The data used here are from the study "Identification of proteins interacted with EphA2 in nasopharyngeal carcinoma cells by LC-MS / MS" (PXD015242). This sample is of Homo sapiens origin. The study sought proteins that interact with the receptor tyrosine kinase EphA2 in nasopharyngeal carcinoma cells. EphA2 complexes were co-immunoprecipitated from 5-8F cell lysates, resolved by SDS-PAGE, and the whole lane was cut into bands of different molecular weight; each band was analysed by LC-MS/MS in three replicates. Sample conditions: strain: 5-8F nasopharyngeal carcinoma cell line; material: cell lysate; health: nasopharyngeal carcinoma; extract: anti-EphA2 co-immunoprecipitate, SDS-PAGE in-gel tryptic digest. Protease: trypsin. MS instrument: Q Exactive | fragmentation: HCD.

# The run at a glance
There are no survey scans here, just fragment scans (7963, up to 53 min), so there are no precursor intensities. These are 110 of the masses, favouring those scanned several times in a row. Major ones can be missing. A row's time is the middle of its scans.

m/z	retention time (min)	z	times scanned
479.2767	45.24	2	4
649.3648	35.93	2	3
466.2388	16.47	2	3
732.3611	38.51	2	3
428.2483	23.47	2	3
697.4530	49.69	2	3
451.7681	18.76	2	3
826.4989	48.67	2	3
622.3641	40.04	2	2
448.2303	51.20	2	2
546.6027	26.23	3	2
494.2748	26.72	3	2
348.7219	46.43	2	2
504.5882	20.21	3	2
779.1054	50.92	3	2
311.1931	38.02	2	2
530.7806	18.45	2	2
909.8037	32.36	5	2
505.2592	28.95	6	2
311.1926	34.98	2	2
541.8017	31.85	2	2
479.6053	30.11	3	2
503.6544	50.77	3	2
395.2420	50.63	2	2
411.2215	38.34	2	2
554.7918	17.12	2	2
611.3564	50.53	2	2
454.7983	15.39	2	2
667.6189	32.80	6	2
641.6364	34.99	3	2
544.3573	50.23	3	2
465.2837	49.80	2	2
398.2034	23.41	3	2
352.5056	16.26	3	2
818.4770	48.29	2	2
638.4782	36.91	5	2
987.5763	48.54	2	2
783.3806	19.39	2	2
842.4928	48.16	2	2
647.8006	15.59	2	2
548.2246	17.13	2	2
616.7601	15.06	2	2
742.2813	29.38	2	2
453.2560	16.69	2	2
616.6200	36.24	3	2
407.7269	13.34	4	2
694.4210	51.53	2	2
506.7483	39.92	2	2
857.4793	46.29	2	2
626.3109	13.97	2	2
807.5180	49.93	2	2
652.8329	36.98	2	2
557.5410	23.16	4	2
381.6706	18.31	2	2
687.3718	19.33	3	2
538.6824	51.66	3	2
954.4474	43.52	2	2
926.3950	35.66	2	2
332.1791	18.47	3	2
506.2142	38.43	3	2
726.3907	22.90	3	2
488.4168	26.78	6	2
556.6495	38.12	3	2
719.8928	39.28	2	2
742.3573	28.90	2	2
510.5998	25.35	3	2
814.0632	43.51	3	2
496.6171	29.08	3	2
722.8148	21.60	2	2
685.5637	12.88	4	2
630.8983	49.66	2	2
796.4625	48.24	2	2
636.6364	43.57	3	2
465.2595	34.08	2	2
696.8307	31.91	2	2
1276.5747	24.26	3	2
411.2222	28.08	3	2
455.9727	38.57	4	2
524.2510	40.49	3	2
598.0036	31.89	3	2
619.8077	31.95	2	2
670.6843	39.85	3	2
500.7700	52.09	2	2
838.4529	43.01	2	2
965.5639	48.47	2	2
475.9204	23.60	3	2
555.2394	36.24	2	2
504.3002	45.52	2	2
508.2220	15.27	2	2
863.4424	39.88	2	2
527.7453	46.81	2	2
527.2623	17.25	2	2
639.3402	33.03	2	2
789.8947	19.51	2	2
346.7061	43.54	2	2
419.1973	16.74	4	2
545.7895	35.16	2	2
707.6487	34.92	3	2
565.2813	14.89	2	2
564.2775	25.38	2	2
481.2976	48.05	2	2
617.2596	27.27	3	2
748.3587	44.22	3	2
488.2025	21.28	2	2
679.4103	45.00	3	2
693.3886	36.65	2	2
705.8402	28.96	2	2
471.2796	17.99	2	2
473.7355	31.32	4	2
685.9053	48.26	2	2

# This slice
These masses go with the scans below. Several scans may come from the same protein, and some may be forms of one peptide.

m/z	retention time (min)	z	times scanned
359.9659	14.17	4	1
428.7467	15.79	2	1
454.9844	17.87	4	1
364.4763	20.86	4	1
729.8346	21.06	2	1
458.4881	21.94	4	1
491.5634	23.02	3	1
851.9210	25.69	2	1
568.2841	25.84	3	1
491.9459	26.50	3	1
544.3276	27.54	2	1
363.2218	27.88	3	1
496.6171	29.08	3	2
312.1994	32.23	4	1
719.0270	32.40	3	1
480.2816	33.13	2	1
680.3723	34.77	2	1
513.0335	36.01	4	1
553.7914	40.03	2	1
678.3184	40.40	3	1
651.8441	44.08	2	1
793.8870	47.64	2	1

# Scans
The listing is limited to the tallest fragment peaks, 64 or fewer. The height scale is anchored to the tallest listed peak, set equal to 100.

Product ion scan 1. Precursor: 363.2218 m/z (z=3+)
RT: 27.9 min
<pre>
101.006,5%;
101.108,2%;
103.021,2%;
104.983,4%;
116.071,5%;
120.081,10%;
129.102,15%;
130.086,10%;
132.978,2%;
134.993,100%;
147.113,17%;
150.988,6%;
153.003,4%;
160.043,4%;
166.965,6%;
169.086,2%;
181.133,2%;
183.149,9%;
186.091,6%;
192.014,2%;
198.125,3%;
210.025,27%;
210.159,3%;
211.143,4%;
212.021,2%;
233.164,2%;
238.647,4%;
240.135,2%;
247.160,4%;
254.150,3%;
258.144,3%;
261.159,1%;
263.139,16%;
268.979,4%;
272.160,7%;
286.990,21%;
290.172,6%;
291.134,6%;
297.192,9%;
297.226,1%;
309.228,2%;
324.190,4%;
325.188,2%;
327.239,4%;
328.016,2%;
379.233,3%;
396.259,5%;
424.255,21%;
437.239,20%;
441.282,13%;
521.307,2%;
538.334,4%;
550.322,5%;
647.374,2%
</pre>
Fragment annotation:
101.11 a1
120.08 F immonium
129.10 y1-H2O
130.09 y1-NH3
147.11 y1
210.16 b2-H2O
211.14 b2-NH3
261.16 b5-NH3++
272.16 y2-H2O
290.17 y2
309.23 b3-H2O
324.19 y5++
325.19 int NPL
327.24 b3
424.26 b4-NH3
437.24 y3
441.28 b4
521.31 b5-NH3
538.33 b5
550.32 y4
647.37 y5
Interpretation: KVVNPLFE[+14.0157]K, 0.90
Source protein: Large ribosomal subunit protein eL8 (RPL7A, P62424)

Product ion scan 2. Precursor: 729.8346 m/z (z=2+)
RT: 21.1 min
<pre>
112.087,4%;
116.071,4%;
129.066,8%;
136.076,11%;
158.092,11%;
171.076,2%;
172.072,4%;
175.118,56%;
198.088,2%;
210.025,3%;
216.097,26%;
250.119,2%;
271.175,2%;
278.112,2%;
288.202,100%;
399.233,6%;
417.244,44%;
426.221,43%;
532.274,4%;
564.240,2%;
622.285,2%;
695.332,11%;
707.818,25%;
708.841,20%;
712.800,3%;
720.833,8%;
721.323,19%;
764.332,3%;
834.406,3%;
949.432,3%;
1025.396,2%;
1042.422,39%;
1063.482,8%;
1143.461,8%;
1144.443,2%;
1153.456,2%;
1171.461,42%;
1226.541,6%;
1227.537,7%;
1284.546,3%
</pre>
Fragment annotation:
112.09 R-NH3 immonium
136.08 Y immonium
158.09 y1-NH3
175.12 y1
198.09 b2-H2O
216.10 b2
250.12 int NY-CO
271.18 y2-NH3
278.11 int NY
288.20 y2
399.23 y3-H2O
417.24 y3
426.22 y6++
532.27 y4
564.24 int RYDE
622.29 y9++
695.33 y5
720.83 parent-H2O++
721.32 parent-NH3++
764.33 b6
834.41 y6-NH3
949.43 y7-NH3
1025.40 b8-NH3
1042.42 b8
1063.48 y8-NH3
1143.46 a9
1153.46 b9-H2O
1171.46 b9
1226.54 y9-NH3
1227.54 y9-NH3 isotope
1284.55 b10
Interpretation: TNYNDRYDEIR, 0.99
Source protein: Large ribosomal subunit protein eL8 (RPL7A, P62424)

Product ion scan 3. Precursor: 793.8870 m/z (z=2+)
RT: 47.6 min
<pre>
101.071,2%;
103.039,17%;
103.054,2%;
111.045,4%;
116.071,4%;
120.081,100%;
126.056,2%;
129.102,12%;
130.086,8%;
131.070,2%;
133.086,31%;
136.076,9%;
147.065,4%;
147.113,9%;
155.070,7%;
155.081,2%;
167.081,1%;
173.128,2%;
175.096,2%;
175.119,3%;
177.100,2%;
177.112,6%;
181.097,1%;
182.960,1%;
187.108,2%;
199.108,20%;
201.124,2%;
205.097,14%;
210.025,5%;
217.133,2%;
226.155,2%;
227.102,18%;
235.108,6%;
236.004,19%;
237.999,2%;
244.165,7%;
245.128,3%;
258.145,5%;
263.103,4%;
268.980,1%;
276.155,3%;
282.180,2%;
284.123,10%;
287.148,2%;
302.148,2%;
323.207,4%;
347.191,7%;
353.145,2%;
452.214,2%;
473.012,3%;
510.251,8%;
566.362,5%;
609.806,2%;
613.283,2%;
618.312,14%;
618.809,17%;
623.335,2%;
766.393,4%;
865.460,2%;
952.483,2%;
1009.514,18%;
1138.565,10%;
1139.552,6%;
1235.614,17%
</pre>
Fragment annotation:
120.08 F immonium
129.10 y1-H2O
130.09 y1-NH3
136.08 Y immonium
147.11 y1
177.10 a2
187.11 int SV
199.11 int PE-CO
205.10 b2
217.13 int FP-CO
227.10 int PE
235.11 int YA
245.13 int FP
258.15 y2-H2O
276.16 y2
284.12 int PEG
302.15 int GFP
347.19 y3
510.25 y4
609.81 y11-NH3++
613.28 int PEGSVE[+14.0157]
618.31 y11++
618.81 y11++ isotope
623.34 y5
766.39 y6
865.46 y7
952.48 y8
1009.51 y9
1138.57 y10
1235.61 y11
Interpretation: FGFPEGSVE[+14.0157]LYAEK, 0.90
Source protein: Small ribosomal subunit protein uS3 (RPS3, P23396)

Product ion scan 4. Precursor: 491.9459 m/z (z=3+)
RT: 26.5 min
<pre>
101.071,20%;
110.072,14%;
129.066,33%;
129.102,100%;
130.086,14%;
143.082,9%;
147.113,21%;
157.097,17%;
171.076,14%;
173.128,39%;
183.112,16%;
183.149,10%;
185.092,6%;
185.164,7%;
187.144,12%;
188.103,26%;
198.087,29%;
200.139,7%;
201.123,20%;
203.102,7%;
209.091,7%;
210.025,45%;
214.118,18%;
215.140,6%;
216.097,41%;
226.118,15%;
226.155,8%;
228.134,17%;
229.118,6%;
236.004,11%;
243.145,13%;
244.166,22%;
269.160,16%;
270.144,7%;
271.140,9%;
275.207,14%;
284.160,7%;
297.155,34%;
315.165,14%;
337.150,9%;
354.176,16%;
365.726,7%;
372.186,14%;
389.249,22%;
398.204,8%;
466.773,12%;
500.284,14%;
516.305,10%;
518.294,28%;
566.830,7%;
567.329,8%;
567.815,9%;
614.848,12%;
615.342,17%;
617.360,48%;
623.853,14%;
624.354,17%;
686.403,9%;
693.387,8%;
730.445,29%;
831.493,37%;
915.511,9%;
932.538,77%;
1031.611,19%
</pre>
Fragment annotation:
101.07 a2
129.07 b2
129.10 y1-H2O
130.09 y1-NH3
147.11 y1
157.10 int GV
173.13 int TV-CO
183.11 int TV-H2O
185.09 int TT-H2O
187.14 int TL-CO
188.10 int NT-CO
198.09 int NT-H2O
200.14 a3
201.12 int TV
203.10 int TT
214.12 int VN
215.14 int TL
216.10 int NT
228.13 b3
229.12 int VE
243.15 int NK
271.14 int GVN
275.21 y2
297.16 int VNT-H2O
315.17 int VNT
354.18 int ENK-H2O
365.73 y6++
372.19 int ENK
389.25 y3
466.77 y8++
500.28 y4-H2O
516.31 y9++
518.29 y4
566.83 y10++
567.33 y10++ isotope
614.85 y11-H2O++
615.34 y11-NH3++
617.36 y5
623.85 y11++
624.35 y11++ isotope
693.39 y13-NH3++
730.45 y6
831.49 y7
915.51 y8-NH3
932.54 y8
1031.61 y9
Interpretation: AGVNTVTTLVENKK, 0.99
Source protein: Large ribosomal subunit protein eL8 (RPL7A, P62424)

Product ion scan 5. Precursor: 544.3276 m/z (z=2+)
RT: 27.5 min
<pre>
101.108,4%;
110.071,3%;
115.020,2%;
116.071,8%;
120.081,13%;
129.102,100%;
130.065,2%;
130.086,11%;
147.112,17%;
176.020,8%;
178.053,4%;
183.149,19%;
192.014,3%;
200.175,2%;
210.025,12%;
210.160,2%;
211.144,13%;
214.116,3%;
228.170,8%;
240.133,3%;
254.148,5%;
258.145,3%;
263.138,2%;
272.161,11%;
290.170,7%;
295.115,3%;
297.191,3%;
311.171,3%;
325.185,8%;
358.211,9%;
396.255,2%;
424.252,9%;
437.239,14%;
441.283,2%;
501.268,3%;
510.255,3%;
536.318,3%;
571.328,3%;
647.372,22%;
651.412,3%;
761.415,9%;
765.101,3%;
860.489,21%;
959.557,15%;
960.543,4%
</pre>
Same neutral mass as scan 1, at another charge and at about the same time. Recurring here: that scan's b4, y1, y2, y3 and y5.
Fragment annotation:
101.11 a1
120.08 F immonium
129.10 y1-H2O
130.09 y1-NH3
147.11 y1
200.18 a2
210.16 b2-H2O
211.14 b2-NH3
214.12 int VN
228.17 b2
272.16 y2-H2O
290.17 y2
311.17 int VNP
325.19 int NPL
358.21 int PLF
424.25 b4-NH3
437.24 y3
441.28 b4
501.27 int PLFE[+14.0157]
647.37 y5
651.41 b6
761.42 y6
860.49 y7
959.56 y8
Interpretation: KVVNPLFE[+14.0157]K, 0.90
Source protein: Large ribosomal subunit protein eL8 (RPL7A, P62424)

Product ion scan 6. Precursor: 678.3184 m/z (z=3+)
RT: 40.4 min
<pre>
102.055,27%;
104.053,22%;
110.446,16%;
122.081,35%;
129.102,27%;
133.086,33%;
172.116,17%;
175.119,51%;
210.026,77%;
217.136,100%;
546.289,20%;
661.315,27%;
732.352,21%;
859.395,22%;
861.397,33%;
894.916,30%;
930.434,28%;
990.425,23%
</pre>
Fragment annotation:
102.06 E immonium
104.05 M immonium
175.12 y1
217.14 a2
546.29 y4
661.32 y5
732.35 y6
859.40 b7
861.40 y7
894.92 y15++
930.43 b8
Interpretation: MLAEREEALEEADE[+14.0157]LDR, 0.65; else MLAEREEALEEADELD[+14.0157]R, 0.25
Source protein: Nucleolar protein 12 (NOL12, Q9UGY1)

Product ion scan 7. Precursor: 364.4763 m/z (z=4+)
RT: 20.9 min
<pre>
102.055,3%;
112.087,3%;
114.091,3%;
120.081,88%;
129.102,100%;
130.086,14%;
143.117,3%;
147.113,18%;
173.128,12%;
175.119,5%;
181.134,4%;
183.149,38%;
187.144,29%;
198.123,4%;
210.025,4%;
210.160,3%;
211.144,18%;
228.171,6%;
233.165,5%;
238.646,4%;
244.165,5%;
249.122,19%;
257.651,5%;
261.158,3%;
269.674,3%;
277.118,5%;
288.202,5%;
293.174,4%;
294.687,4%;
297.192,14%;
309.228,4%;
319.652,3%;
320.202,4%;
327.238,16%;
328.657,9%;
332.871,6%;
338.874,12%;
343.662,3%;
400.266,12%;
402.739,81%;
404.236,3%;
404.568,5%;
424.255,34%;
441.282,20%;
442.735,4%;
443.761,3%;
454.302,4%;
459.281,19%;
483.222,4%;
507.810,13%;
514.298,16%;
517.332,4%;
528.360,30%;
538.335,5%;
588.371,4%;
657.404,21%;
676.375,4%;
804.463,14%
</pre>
Against scan 1, the neutral mass is about 367.23 Da heavier. Shared peaks include scan 1's b3, b4, b5 and y1. Moved by the same mass, divided by the ion's charge: scan 1's y2 to 657.40 (y5 here), y5++ to 507.81 (y8++ here).
Fragment annotation:
102.06 E immonium
112.09 R-NH3 immonium
120.08 F immonium
129.10 y1-H2O
130.09 y1-NH3
147.11 y1
210.16 b2-H2O
211.14 b2-NH3
228.17 b2
244.17 y2
249.12 int FE-CO
261.16 b5-NH3++
269.67 b5++
277.12 int FE
309.23 b3-H2O
320.20 y5-H2O++
327.24 b3
338.87 y8+++
400.27 y3
402.74 y6++
424.26 b4-NH3
441.28 b4
459.28 y7++
507.81 y8++
528.36 y4
538.34 b5
657.40 y5
Interpretation: KVVNPLFEKRPK, 0.99
Source protein: Large ribosomal subunit protein eL8 (RPL7A, P62424)

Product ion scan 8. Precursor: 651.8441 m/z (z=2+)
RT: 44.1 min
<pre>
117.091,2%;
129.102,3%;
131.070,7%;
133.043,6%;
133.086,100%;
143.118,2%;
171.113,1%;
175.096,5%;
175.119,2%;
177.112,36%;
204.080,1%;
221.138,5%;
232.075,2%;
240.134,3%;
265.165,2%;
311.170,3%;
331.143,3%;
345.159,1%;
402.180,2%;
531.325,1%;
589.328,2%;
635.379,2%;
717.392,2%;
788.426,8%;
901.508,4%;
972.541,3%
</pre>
Fragment annotation:
133.04 C(cam) immonium
143.12 a2
171.11 b2
175.12 y1
331.14 b3
402.18 b4
589.33 y5
717.39 y6
788.43 y7
901.51 y8
972.54 y9
Interpretation: GLC[+57.0215]AIAQAE[+14.0157]SLR, 0.35
Source protein: Small ribosomal subunit protein uS3 (RPS3, P23396), if the peptide is right

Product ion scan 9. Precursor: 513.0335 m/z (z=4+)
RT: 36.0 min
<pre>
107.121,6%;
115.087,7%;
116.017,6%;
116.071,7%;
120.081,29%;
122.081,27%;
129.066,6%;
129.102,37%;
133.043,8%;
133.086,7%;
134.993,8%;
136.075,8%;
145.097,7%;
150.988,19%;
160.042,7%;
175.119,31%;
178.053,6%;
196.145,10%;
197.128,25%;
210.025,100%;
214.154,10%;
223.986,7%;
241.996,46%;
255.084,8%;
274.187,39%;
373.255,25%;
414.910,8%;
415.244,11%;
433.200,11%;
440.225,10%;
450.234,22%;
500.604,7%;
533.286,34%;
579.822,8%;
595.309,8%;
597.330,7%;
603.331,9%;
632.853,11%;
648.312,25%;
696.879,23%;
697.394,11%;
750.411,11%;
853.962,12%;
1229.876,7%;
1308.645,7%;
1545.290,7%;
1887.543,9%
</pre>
Fragment annotation:
133.04 C(cam) immonium
136.08 Y immonium
175.12 y1
214.15 a2
274.19 y2
373.26 y3
533.29 y4
603.33 y15+++
632.85 y10++
648.31 y5
696.88 y11++
750.41 b13-NH3++
Interpretation: QISAEKQYK[+42.0470]GIIDC[+57.0215]VVR, 0.80
Source protein: ADP/ATP translocase 1 (SLC25A4, P12235), if the peptide is right

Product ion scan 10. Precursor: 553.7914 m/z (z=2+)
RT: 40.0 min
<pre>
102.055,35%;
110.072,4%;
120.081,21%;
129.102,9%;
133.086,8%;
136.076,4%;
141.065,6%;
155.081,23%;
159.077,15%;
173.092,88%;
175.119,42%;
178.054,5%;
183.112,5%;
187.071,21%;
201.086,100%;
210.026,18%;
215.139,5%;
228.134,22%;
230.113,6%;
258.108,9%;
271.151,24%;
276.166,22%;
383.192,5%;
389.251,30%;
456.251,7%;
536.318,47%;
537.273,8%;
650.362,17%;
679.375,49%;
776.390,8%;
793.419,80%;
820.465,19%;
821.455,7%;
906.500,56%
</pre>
Fragment annotation:
102.06 E immonium
120.08 F immonium
173.09 a2
175.12 y1
201.09 b2
215.14 int LT
228.13 int LN
230.11 int NE[+14.0157]-CO
258.11 int NE[+14.0157]
276.17 y2
389.25 y3
536.32 y4
679.38 y5
776.39 y6-NH3
793.42 y6
906.50 y7
Interpretation: AELNE[+14.0157]FLTR, 0.90
Source protein: Small ribosomal subunit protein uS3 (RPS3, P23396)

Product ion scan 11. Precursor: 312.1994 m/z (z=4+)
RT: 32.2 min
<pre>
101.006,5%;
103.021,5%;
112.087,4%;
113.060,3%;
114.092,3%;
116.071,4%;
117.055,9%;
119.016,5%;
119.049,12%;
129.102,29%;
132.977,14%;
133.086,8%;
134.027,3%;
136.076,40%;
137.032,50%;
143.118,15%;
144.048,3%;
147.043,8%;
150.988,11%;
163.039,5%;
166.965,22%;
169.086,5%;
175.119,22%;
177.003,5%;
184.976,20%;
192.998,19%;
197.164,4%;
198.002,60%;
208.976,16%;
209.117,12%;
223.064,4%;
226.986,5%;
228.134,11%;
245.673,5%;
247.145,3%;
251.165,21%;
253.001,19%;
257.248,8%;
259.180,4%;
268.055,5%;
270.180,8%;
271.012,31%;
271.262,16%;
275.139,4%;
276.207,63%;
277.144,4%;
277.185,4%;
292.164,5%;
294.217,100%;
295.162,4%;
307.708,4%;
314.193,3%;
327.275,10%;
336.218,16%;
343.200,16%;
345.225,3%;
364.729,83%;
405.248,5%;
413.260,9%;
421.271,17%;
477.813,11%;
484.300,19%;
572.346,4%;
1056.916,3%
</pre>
Fragment annotation:
112.09 R-NH3 immonium
136.08 Y immonium
175.12 y1
228.13 int LGG
251.17 y4++
275.14 b2-NH3
292.16 b2
307.71 y5++
314.19 y2-NH3
336.22 y6++
364.73 y7++
405.25 b3
413.26 y3-NH3
421.27 y8++
477.81 y9++
484.30 y4-NH3
Interpretation: YKLLGGLAVRR, 0.99
Source protein: Small ribosomal subunit protein uS3 (RPS3, P23396)

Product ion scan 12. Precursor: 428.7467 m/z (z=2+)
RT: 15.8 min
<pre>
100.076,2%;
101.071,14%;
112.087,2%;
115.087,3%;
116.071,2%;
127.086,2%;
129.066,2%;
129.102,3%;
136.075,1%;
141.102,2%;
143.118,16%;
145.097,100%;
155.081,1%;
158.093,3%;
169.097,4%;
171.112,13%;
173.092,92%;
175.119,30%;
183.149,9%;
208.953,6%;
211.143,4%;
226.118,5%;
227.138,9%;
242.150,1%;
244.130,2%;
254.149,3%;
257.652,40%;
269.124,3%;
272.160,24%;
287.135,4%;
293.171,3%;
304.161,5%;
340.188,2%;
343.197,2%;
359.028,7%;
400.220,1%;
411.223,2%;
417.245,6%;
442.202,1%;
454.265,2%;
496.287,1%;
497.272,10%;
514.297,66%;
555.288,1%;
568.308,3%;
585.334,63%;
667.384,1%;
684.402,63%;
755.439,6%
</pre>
Fragment annotation:
112.09 R-NH3 immonium
141.10 int AP-CO
143.12 int AV-CO
145.10 a2
155.08 b2-H2O
158.09 y1-NH3
169.10 int AP
171.11 int AV
173.09 b2
175.12 y1
183.15 int PI-CO
211.14 int PI
242.15 int AVA
254.15 b3-H2O
257.65 y4++
272.16 b3
287.14 y2-NH3
293.17 y5++
304.16 y2
340.19 int PIE
343.20 b4
400.22 y3-NH3
411.22 int APIE
417.25 y3
496.29 y4-H2O
497.27 y4-NH3
514.30 y4
568.31 y5-NH3
585.33 y5
684.40 y6
755.44 y7
Interpretation: TAVAPIER, 0.99
Source protein: ADP/ATP translocase 1 (SLC25A4, P12235) (or a close relative)

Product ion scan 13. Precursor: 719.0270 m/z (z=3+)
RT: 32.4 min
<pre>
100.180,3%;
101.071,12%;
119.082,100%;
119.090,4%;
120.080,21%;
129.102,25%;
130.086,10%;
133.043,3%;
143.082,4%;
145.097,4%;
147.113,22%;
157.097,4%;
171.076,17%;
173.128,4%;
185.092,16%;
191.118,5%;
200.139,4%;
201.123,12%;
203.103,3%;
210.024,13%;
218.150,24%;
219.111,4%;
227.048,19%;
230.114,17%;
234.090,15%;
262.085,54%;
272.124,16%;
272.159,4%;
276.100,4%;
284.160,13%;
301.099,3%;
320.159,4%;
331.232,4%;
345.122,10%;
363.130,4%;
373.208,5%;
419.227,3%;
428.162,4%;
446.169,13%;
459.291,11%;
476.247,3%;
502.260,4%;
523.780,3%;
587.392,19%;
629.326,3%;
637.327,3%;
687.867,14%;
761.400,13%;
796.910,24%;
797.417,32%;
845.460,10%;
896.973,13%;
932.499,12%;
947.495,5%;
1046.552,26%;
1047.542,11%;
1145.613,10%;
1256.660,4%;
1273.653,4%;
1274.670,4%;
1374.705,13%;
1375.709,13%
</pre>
Fragment annotation:
101.07 Q immonium
120.08 F immonium
129.10 y1-H2O
130.09 y1-NH3
133.04 C(cam) immonium
147.11 y1
185.09 int TT-H2O
191.12 int AF-CO
200.14 y2-H2O
201.12 y2-NH3
203.10 int TT
218.15 y2
219.11 int AF
230.11 int TQ
234.09 a2
262.09 b2
272.16 int TVA
320.16 int AFT
331.23 y3
345.12 b3-H2O
363.13 b3
373.21 int TTVA
419.23 int TVAF
446.17 b4-H2O
459.29 y5
476.25 int FTQV
523.78 y10++
587.39 y6
687.87 y13++
761.40 y14++
796.91 y15++
797.42 y15++ isotope
845.46 y8
896.97 y17++
932.50 y9
947.50 y18++
1046.55 y10
1145.61 y11
1256.66 y12-NH3
1273.65 y12
1374.71 y13
1375.71 y13 isotope
Interpretation: TC[+57.0215]TTVAFTQVNSE[+14.0157]DKGALAK, 0.65; else TC[+57.0215]TTVAFTQVNSED[+14.0157]KGALAK, 0.25
Source protein: Large ribosomal subunit protein eL8 (RPL7A, P62424)

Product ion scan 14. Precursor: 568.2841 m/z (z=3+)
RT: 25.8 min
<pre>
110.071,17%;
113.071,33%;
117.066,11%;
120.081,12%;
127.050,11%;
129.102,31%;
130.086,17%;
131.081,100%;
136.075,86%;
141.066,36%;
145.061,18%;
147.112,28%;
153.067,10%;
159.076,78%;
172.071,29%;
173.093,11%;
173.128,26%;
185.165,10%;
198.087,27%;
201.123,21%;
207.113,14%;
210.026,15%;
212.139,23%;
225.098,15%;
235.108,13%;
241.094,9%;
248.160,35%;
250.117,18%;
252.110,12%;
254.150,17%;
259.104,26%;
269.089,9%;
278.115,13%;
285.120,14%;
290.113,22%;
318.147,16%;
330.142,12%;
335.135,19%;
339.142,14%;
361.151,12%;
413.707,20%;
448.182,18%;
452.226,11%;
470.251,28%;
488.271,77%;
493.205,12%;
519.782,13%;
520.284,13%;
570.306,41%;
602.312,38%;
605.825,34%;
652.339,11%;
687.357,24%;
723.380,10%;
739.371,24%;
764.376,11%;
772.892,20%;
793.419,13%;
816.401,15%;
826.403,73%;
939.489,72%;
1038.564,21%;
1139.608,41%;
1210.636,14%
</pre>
Fragment annotation:
110.07 H immonium
117.07 int SG-CO
127.05 int SG-H2O
129.10 y1-H2O
130.09 y1-NH3
131.08 a2
136.08 Y immonium
141.07 b2-H2O
145.06 int SG
147.11 y1
159.08 b2
172.07 int GN
173.09 int AT
173.13 int TV-CO
198.09 b3-H2O
201.12 int TV
207.11 int YA-CO
225.10 int SH
235.11 int YA
241.09 int SGN-H2O
248.16 y2
250.12 int NY-CO
252.11 int HN
259.10 int SGN
278.12 int NY
330.14 b4
335.14 int GNY
339.14 int SHN
413.71 y7++
452.23 int ISHN
470.25 y8++
488.27 y4
493.21 b5
519.78 y9++
520.28 y9++ isotope
570.31 y10++
602.31 y5
605.83 y11++
687.36 y12++
739.37 y6
764.38 y14-NH3++
772.89 y14++
816.40 y15++
826.40 y7
939.49 y8
1038.56 y9
1139.61 y10
1210.64 y11
Interpretation: ASGNYATVISHNPE[+14.0157]TK, 0.90
Source protein: Large ribosomal subunit protein uL2 (RPL8, P62917)

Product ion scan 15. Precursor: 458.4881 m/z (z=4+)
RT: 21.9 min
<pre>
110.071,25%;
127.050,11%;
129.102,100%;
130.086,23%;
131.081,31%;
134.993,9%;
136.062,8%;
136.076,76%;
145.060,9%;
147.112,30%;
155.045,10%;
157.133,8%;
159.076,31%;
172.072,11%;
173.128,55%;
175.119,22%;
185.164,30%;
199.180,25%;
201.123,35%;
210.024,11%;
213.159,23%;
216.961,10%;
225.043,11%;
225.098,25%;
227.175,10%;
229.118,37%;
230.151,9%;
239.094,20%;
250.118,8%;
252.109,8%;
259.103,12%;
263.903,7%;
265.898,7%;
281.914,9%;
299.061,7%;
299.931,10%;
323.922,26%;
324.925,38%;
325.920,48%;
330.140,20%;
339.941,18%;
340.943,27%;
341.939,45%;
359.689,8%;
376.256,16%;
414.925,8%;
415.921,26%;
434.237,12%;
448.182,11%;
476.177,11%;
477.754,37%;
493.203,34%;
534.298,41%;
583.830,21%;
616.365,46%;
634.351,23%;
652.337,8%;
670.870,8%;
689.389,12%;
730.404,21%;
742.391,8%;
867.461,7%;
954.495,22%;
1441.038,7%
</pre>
Compared with scan 14, this peptide measures about 128.09 Da heavier. The peaks in common include scan 14's b2, b4, b5 and y1. Moved by the same mass: that scan's y2 to 376.26 (y3 here), y4 to 616.37 (y5 here), y5 to 730.40 (y6 here), y6 to 867.46 (y7 here), y7 to 954.50 (y8 here).
Fragment annotation:
110.07 H immonium
129.10 y1-H2O
130.09 y1-NH3
131.08 a2
136.08 Y immonium
147.11 y1
159.08 b2
259.10 int SGN
330.14 b4
376.26 y3
434.24 y7++
476.18 b5-NH3
477.75 y8++
493.20 b5
534.30 y9++
583.83 y10++
616.37 y5
634.35 y11++
730.40 y6
742.39 y13-H2O++
867.46 y7
954.50 y8
Interpretation: ASGNYATVISHNPE[+14.0157]TKK, 0.85
Source protein: Large ribosomal subunit protein uL2 (RPL8, P62917)

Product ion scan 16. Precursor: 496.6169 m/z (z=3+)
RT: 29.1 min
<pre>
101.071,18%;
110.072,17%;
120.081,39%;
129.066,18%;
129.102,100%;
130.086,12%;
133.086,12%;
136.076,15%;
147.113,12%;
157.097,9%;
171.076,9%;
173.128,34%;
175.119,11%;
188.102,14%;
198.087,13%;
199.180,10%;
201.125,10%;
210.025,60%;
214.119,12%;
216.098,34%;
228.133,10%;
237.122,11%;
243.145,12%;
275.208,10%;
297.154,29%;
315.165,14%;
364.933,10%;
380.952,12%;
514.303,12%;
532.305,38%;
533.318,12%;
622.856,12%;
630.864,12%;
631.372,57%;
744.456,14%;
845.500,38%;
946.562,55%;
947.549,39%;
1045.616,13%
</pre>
Against scan 4, the neutral mass is about 14.01 Da heavier. Recurring here: scan 4's b2, b3, y1 and y2. Moved by the same mass: scan 4's y4 to 532.31, y5 to 631.37, y6 to 744.46, y7 to 845.50, y8 to 946.56.
Fragment annotation:
101.07 a2
129.07 b2
129.10 y1-H2O
130.09 y1-NH3
147.11 y1
228.13 b3
275.21 y2
297.15 int VNT-H2O
315.17 int VNT
514.30 y4-H2O
532.31 y4
630.86 y11++
631.37 y5
744.46 y6
845.50 y7
946.56 y8
1045.62 y9
Interpretation: AGVNTVTTLVE[+14.0157]NKK, 0.85
Source protein: Large ribosomal subunit protein eL8 (RPL7A, P62424)

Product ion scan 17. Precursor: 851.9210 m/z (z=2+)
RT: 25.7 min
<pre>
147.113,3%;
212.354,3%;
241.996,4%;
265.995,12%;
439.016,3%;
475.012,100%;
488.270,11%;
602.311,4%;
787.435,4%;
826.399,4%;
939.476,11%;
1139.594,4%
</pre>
Fragment annotation:
147.11 y1
488.27 y4
602.31 y5
826.40 y7
939.48 y8
1139.59 y10
Interpretation: ASGNYATVISHNPE[+14.0157]TK, 0.40
Source protein: Large ribosomal subunit protein uL2 (RPL8, P62917), if the peptide is right

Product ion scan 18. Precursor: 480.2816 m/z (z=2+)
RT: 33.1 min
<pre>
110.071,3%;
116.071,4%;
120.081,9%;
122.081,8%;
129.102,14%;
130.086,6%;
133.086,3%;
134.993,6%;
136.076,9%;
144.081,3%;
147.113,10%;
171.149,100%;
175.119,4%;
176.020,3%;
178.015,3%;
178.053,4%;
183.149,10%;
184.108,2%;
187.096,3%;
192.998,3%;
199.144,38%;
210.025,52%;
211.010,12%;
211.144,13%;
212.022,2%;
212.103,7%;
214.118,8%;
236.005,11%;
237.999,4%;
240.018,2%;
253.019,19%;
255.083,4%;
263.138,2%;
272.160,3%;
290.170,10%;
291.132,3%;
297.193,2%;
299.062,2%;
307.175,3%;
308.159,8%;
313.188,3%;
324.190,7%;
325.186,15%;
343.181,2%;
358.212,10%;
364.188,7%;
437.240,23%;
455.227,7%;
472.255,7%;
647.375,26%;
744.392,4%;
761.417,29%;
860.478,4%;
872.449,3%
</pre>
Against scan 5, this peptide measures about 128.09 Da lighter. The peaks in common include scan 5's y1, y2, y3, y5, y6 and y7. Moved by the same mass: scan 5's b4 to 313.19 (b3 here).
Fragment annotation:
120.08 F immonium
129.10 y1-H2O
130.09 y1-NH3
147.11 y1
171.15 a2
183.15 int PL-CO
184.11 int NP-CO
199.14 b2
211.14 int PL
212.10 int NP
214.12 int VN
263.14 int FE[+14.0157]-CO
272.16 y2-H2O
290.17 y2
291.13 int FE[+14.0157]
313.19 b3
324.19 y5++
325.19 int NPL
358.21 int PLF
437.24 y3
472.26 int NPLF
647.38 y5
744.39 y6-NH3
761.42 y6
860.48 y7
Interpretation: VVNPLFE[+14.0157]K, 0.90
Source protein: Large ribosomal subunit protein eL8 (RPL7A, P62424)

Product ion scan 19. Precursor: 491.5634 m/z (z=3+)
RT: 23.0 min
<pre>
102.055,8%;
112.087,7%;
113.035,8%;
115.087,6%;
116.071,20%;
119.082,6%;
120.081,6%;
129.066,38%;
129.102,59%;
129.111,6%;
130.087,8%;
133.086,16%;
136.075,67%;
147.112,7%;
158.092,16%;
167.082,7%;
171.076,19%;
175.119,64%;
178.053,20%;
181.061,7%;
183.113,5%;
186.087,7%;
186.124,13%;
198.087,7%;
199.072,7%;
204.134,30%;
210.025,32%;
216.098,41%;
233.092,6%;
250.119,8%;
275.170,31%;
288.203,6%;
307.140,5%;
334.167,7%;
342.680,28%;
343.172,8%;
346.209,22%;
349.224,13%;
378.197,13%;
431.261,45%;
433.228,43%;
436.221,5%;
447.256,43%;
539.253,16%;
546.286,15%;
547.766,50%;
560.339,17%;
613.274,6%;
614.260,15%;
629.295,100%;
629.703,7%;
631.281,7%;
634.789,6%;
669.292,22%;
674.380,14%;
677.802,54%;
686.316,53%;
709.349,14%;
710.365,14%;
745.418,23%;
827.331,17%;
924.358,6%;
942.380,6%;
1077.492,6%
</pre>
Against scan 2, the neutral mass is about 14.01 Da heavier. Recurring here: that scan's b2, y1 and y2. Moved by the same mass, divided by the ion's charge: scan 2's y3 to 431.26, y4 to 546.29, y5 to 709.35, y6++ to 433.23, y9++ to 629.30.
Fragment annotation:
112.09 R-NH3 immonium
136.08 Y immonium
158.09 y1-NH3
175.12 y1
198.09 b2-H2O
199.07 b2-NH3
216.10 b2
288.20 y2
431.26 y3
433.23 y6++
539.25 y8-NH3++
546.29 y4
547.77 y8++
629.30 y9++
677.80 y10-NH3++
686.32 y10++
709.35 y5
1077.49 y8-NH3
Interpretation: TNYNDRYDE[+14.0157]IR, 0.90
Source protein: Large ribosomal subunit protein eL8 (RPL7A, P62424)

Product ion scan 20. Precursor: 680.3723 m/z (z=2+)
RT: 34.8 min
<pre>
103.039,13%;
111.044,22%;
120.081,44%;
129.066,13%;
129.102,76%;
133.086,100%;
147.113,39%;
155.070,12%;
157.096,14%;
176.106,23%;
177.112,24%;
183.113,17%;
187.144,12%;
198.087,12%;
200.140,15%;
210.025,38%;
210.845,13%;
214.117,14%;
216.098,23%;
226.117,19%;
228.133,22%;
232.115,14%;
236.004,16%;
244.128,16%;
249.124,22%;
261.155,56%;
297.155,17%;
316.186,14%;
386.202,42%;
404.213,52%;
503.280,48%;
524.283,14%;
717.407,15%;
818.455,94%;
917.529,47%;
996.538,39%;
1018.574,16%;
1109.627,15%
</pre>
Compared with scan 16, this peptide measures about 128.10 Da lighter. The peaks in common include that scan's b2, b3 and y1. Moved by the same mass: scan 16's y4 to 404.21 (y3 here), y5 to 503.28 (y4 here), y7 to 717.41 (y6 here), y8 to 818.46 (y7 here), y9 to 917.53 (y8 here).
Fragment annotation:
129.07 b2
129.10 y1-H2O
147.11 y1
157.10 int GV
198.09 int NT-H2O
200.14 a3
214.12 int VN
216.10 int NT
228.13 b3
244.13 y2-NH3
261.16 y2
316.19 int TTL
386.20 y3-H2O
404.21 y3
503.28 y4
524.28 b6-H2O
717.41 y6
818.46 y7
917.53 y8
1018.57 y9
Interpretation: AGVNTVTTLVE[+14.0157]NK, 0.90
Source protein: Large ribosomal subunit protein eL8 (RPL7A, P62424)

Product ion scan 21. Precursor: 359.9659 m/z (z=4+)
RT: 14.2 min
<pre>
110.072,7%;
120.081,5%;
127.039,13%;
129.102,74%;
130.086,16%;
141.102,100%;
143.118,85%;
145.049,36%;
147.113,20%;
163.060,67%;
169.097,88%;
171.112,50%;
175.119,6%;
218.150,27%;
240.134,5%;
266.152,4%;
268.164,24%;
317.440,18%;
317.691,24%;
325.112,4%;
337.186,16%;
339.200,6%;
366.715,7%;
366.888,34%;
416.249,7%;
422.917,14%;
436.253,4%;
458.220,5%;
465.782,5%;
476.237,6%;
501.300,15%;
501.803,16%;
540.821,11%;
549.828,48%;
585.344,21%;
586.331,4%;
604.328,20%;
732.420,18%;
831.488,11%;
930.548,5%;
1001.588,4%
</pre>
Fragment annotation:
129.10 y1-H2O
130.09 y1-NH3
141.10 int AP-CO
143.12 a2
147.11 y1
169.10 int AP
171.11 b2
218.15 y2
240.13 int APA
268.16 b3
317.44 y12++++
317.69 y12++++ isotope
337.19 int APAP
339.20 b4
366.72 y6++
366.89 y10+++
416.25 y7++
422.92 y12+++
436.25 b5
458.22 y4-H2O
465.78 y8++
476.24 y4
501.30 y9++
501.80 y9++ isotope
540.82 y10-H2O++
549.83 y10++
585.34 y11++
604.33 y5
732.42 y6
831.49 y7
930.55 y8
1001.59 y9
Interpretation: VAPAPAVVKKQ[+0.9840]EAK, 0.95
Source protein: Large ribosomal subunit protein eL8 (RPL7A, P62424)

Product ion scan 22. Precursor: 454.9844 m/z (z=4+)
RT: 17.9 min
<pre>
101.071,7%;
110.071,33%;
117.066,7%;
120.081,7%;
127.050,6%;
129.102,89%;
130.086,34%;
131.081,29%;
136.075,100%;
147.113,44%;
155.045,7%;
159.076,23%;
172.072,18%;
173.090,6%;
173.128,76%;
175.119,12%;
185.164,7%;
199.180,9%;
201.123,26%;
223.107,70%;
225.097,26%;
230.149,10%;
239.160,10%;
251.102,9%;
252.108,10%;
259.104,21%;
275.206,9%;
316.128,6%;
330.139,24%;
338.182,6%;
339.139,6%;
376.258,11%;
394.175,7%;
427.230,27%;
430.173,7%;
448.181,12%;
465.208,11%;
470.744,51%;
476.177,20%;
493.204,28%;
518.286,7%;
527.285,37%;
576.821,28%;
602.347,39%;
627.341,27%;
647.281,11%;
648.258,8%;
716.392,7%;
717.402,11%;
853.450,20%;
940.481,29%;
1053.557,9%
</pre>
Compared with scan 15, this peptide measures about 14.01 Da lighter. The peaks in common include that scan's b2, b4, b5, y1 and y3. Shifted by that mass, divided by the ion's charge: scan 15's y5 to 602.35, y6 to 716.39, y7 to 853.45, y7++ to 427.23, y8 to 940.48.
Fragment annotation:
110.07 H immonium
129.10 y1-H2O
130.09 y1-NH3
131.08 a2
136.08 Y immonium
147.11 y1
159.08 b2
172.07 int GN
173.09 int AT
173.13 int TV-CO
201.12 int TV
225.10 int SH
230.15 int TK
252.11 int HN
259.10 int SGN
275.21 y2
330.14 b4
338.18 int ISH
339.14 int SHN
376.26 y3
427.23 y7++
465.21 a5
470.74 y8++
476.18 b5-NH3
493.20 b5
518.29 y9-H2O++
527.29 y9++
576.82 y10++
602.35 y5
627.34 y11++
647.28 b7-H2O
648.26 b7-NH3
716.39 y6
853.45 y7
940.48 y8
1053.56 y9
Interpretation: ASGNYATVISHNPETKK, 0.99
Source protein: Large ribosomal subunit protein uL2 (RPL8, P62917)

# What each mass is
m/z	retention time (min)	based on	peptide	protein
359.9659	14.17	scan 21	VAPAPAVVKKQ[+0.9840]EAK	RPL7A
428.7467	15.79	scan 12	TAVAPIER	SLC25A4 (or a close relative)
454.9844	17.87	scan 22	ASGNYATVISHNPETKK	RPL8
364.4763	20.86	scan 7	KVVNPLFEKRPK	RPL7A
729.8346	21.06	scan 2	TNYNDRYDEIR	RPL7A
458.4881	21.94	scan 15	ASGNYATVISHNPE[+14.0157]TKK	RPL8
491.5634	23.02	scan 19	TNYNDRYDE[+14.0157]IR	RPL7A
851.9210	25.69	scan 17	ASGNYATVISHNPE[+14.0157]TK (only a guess)	RPL8, if the peptide is right
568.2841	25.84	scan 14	ASGNYATVISHNPE[+14.0157]TK	RPL8
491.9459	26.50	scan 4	AGVNTVTTLVENKK	RPL7A
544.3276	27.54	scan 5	KVVNPLFE[+14.0157]K	RPL7A
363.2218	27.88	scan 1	KVVNPLFE[+14.0157]K	RPL7A
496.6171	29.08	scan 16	AGVNTVTTLVE[+14.0157]NKK	RPL7A
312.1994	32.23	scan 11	YKLLGGLAVRR	RPS3
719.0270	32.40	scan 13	TC[+57.0215]TTVAFTQVNSE[+14.0157]DKGALAK (site uncertain)	RPL7A
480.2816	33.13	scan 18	VVNPLFE[+14.0157]K	RPL7A
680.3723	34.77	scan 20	AGVNTVTTLVE[+14.0157]NK	RPL7A
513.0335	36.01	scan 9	QISAEKQYK[+42.0470]GIIDC[+57.0215]VVR (uncertain)	SLC25A4, if the peptide is right
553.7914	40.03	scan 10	AELNE[+14.0157]FLTR	RPS3
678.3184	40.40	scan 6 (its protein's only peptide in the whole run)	MLAEREEALEEADE[+14.0157]LDR (site uncertain)	NOL12 (rests on one peptide)
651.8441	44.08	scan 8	GLC[+57.0215]AIAQAE[+14.0157]SLR (only a guess)	RPS3, if the peptide is right
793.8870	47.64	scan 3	FGFPEGSVE[+14.0157]LYAEK	RPS3

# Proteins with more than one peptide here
- Scans 1, 2, 4, 5, 7, 13, 16, 18, 19, 20 and 21: 8 peptides of Large ribosomal subunit protein eL8 (RPL7A, P62424). These scans cover residues 12-37, 138-151, 198-217 and 224-234 of its 266 residues.
- Scans 3, 10 and 11: 3 peptides of Small ribosomal subunit protein uS3 (RPS3, P23396). These scans cover residues 19-27, 77-90 and 107-117 of its 243 residues. Scan 8 may belong here too.
- Scans 14, 15 and 22: 2 peptides of Large ribosomal subunit protein uL2 (RPL8, P62917). These scans cover residues 129-145 of its 257 residues. Scan 17 may belong here too.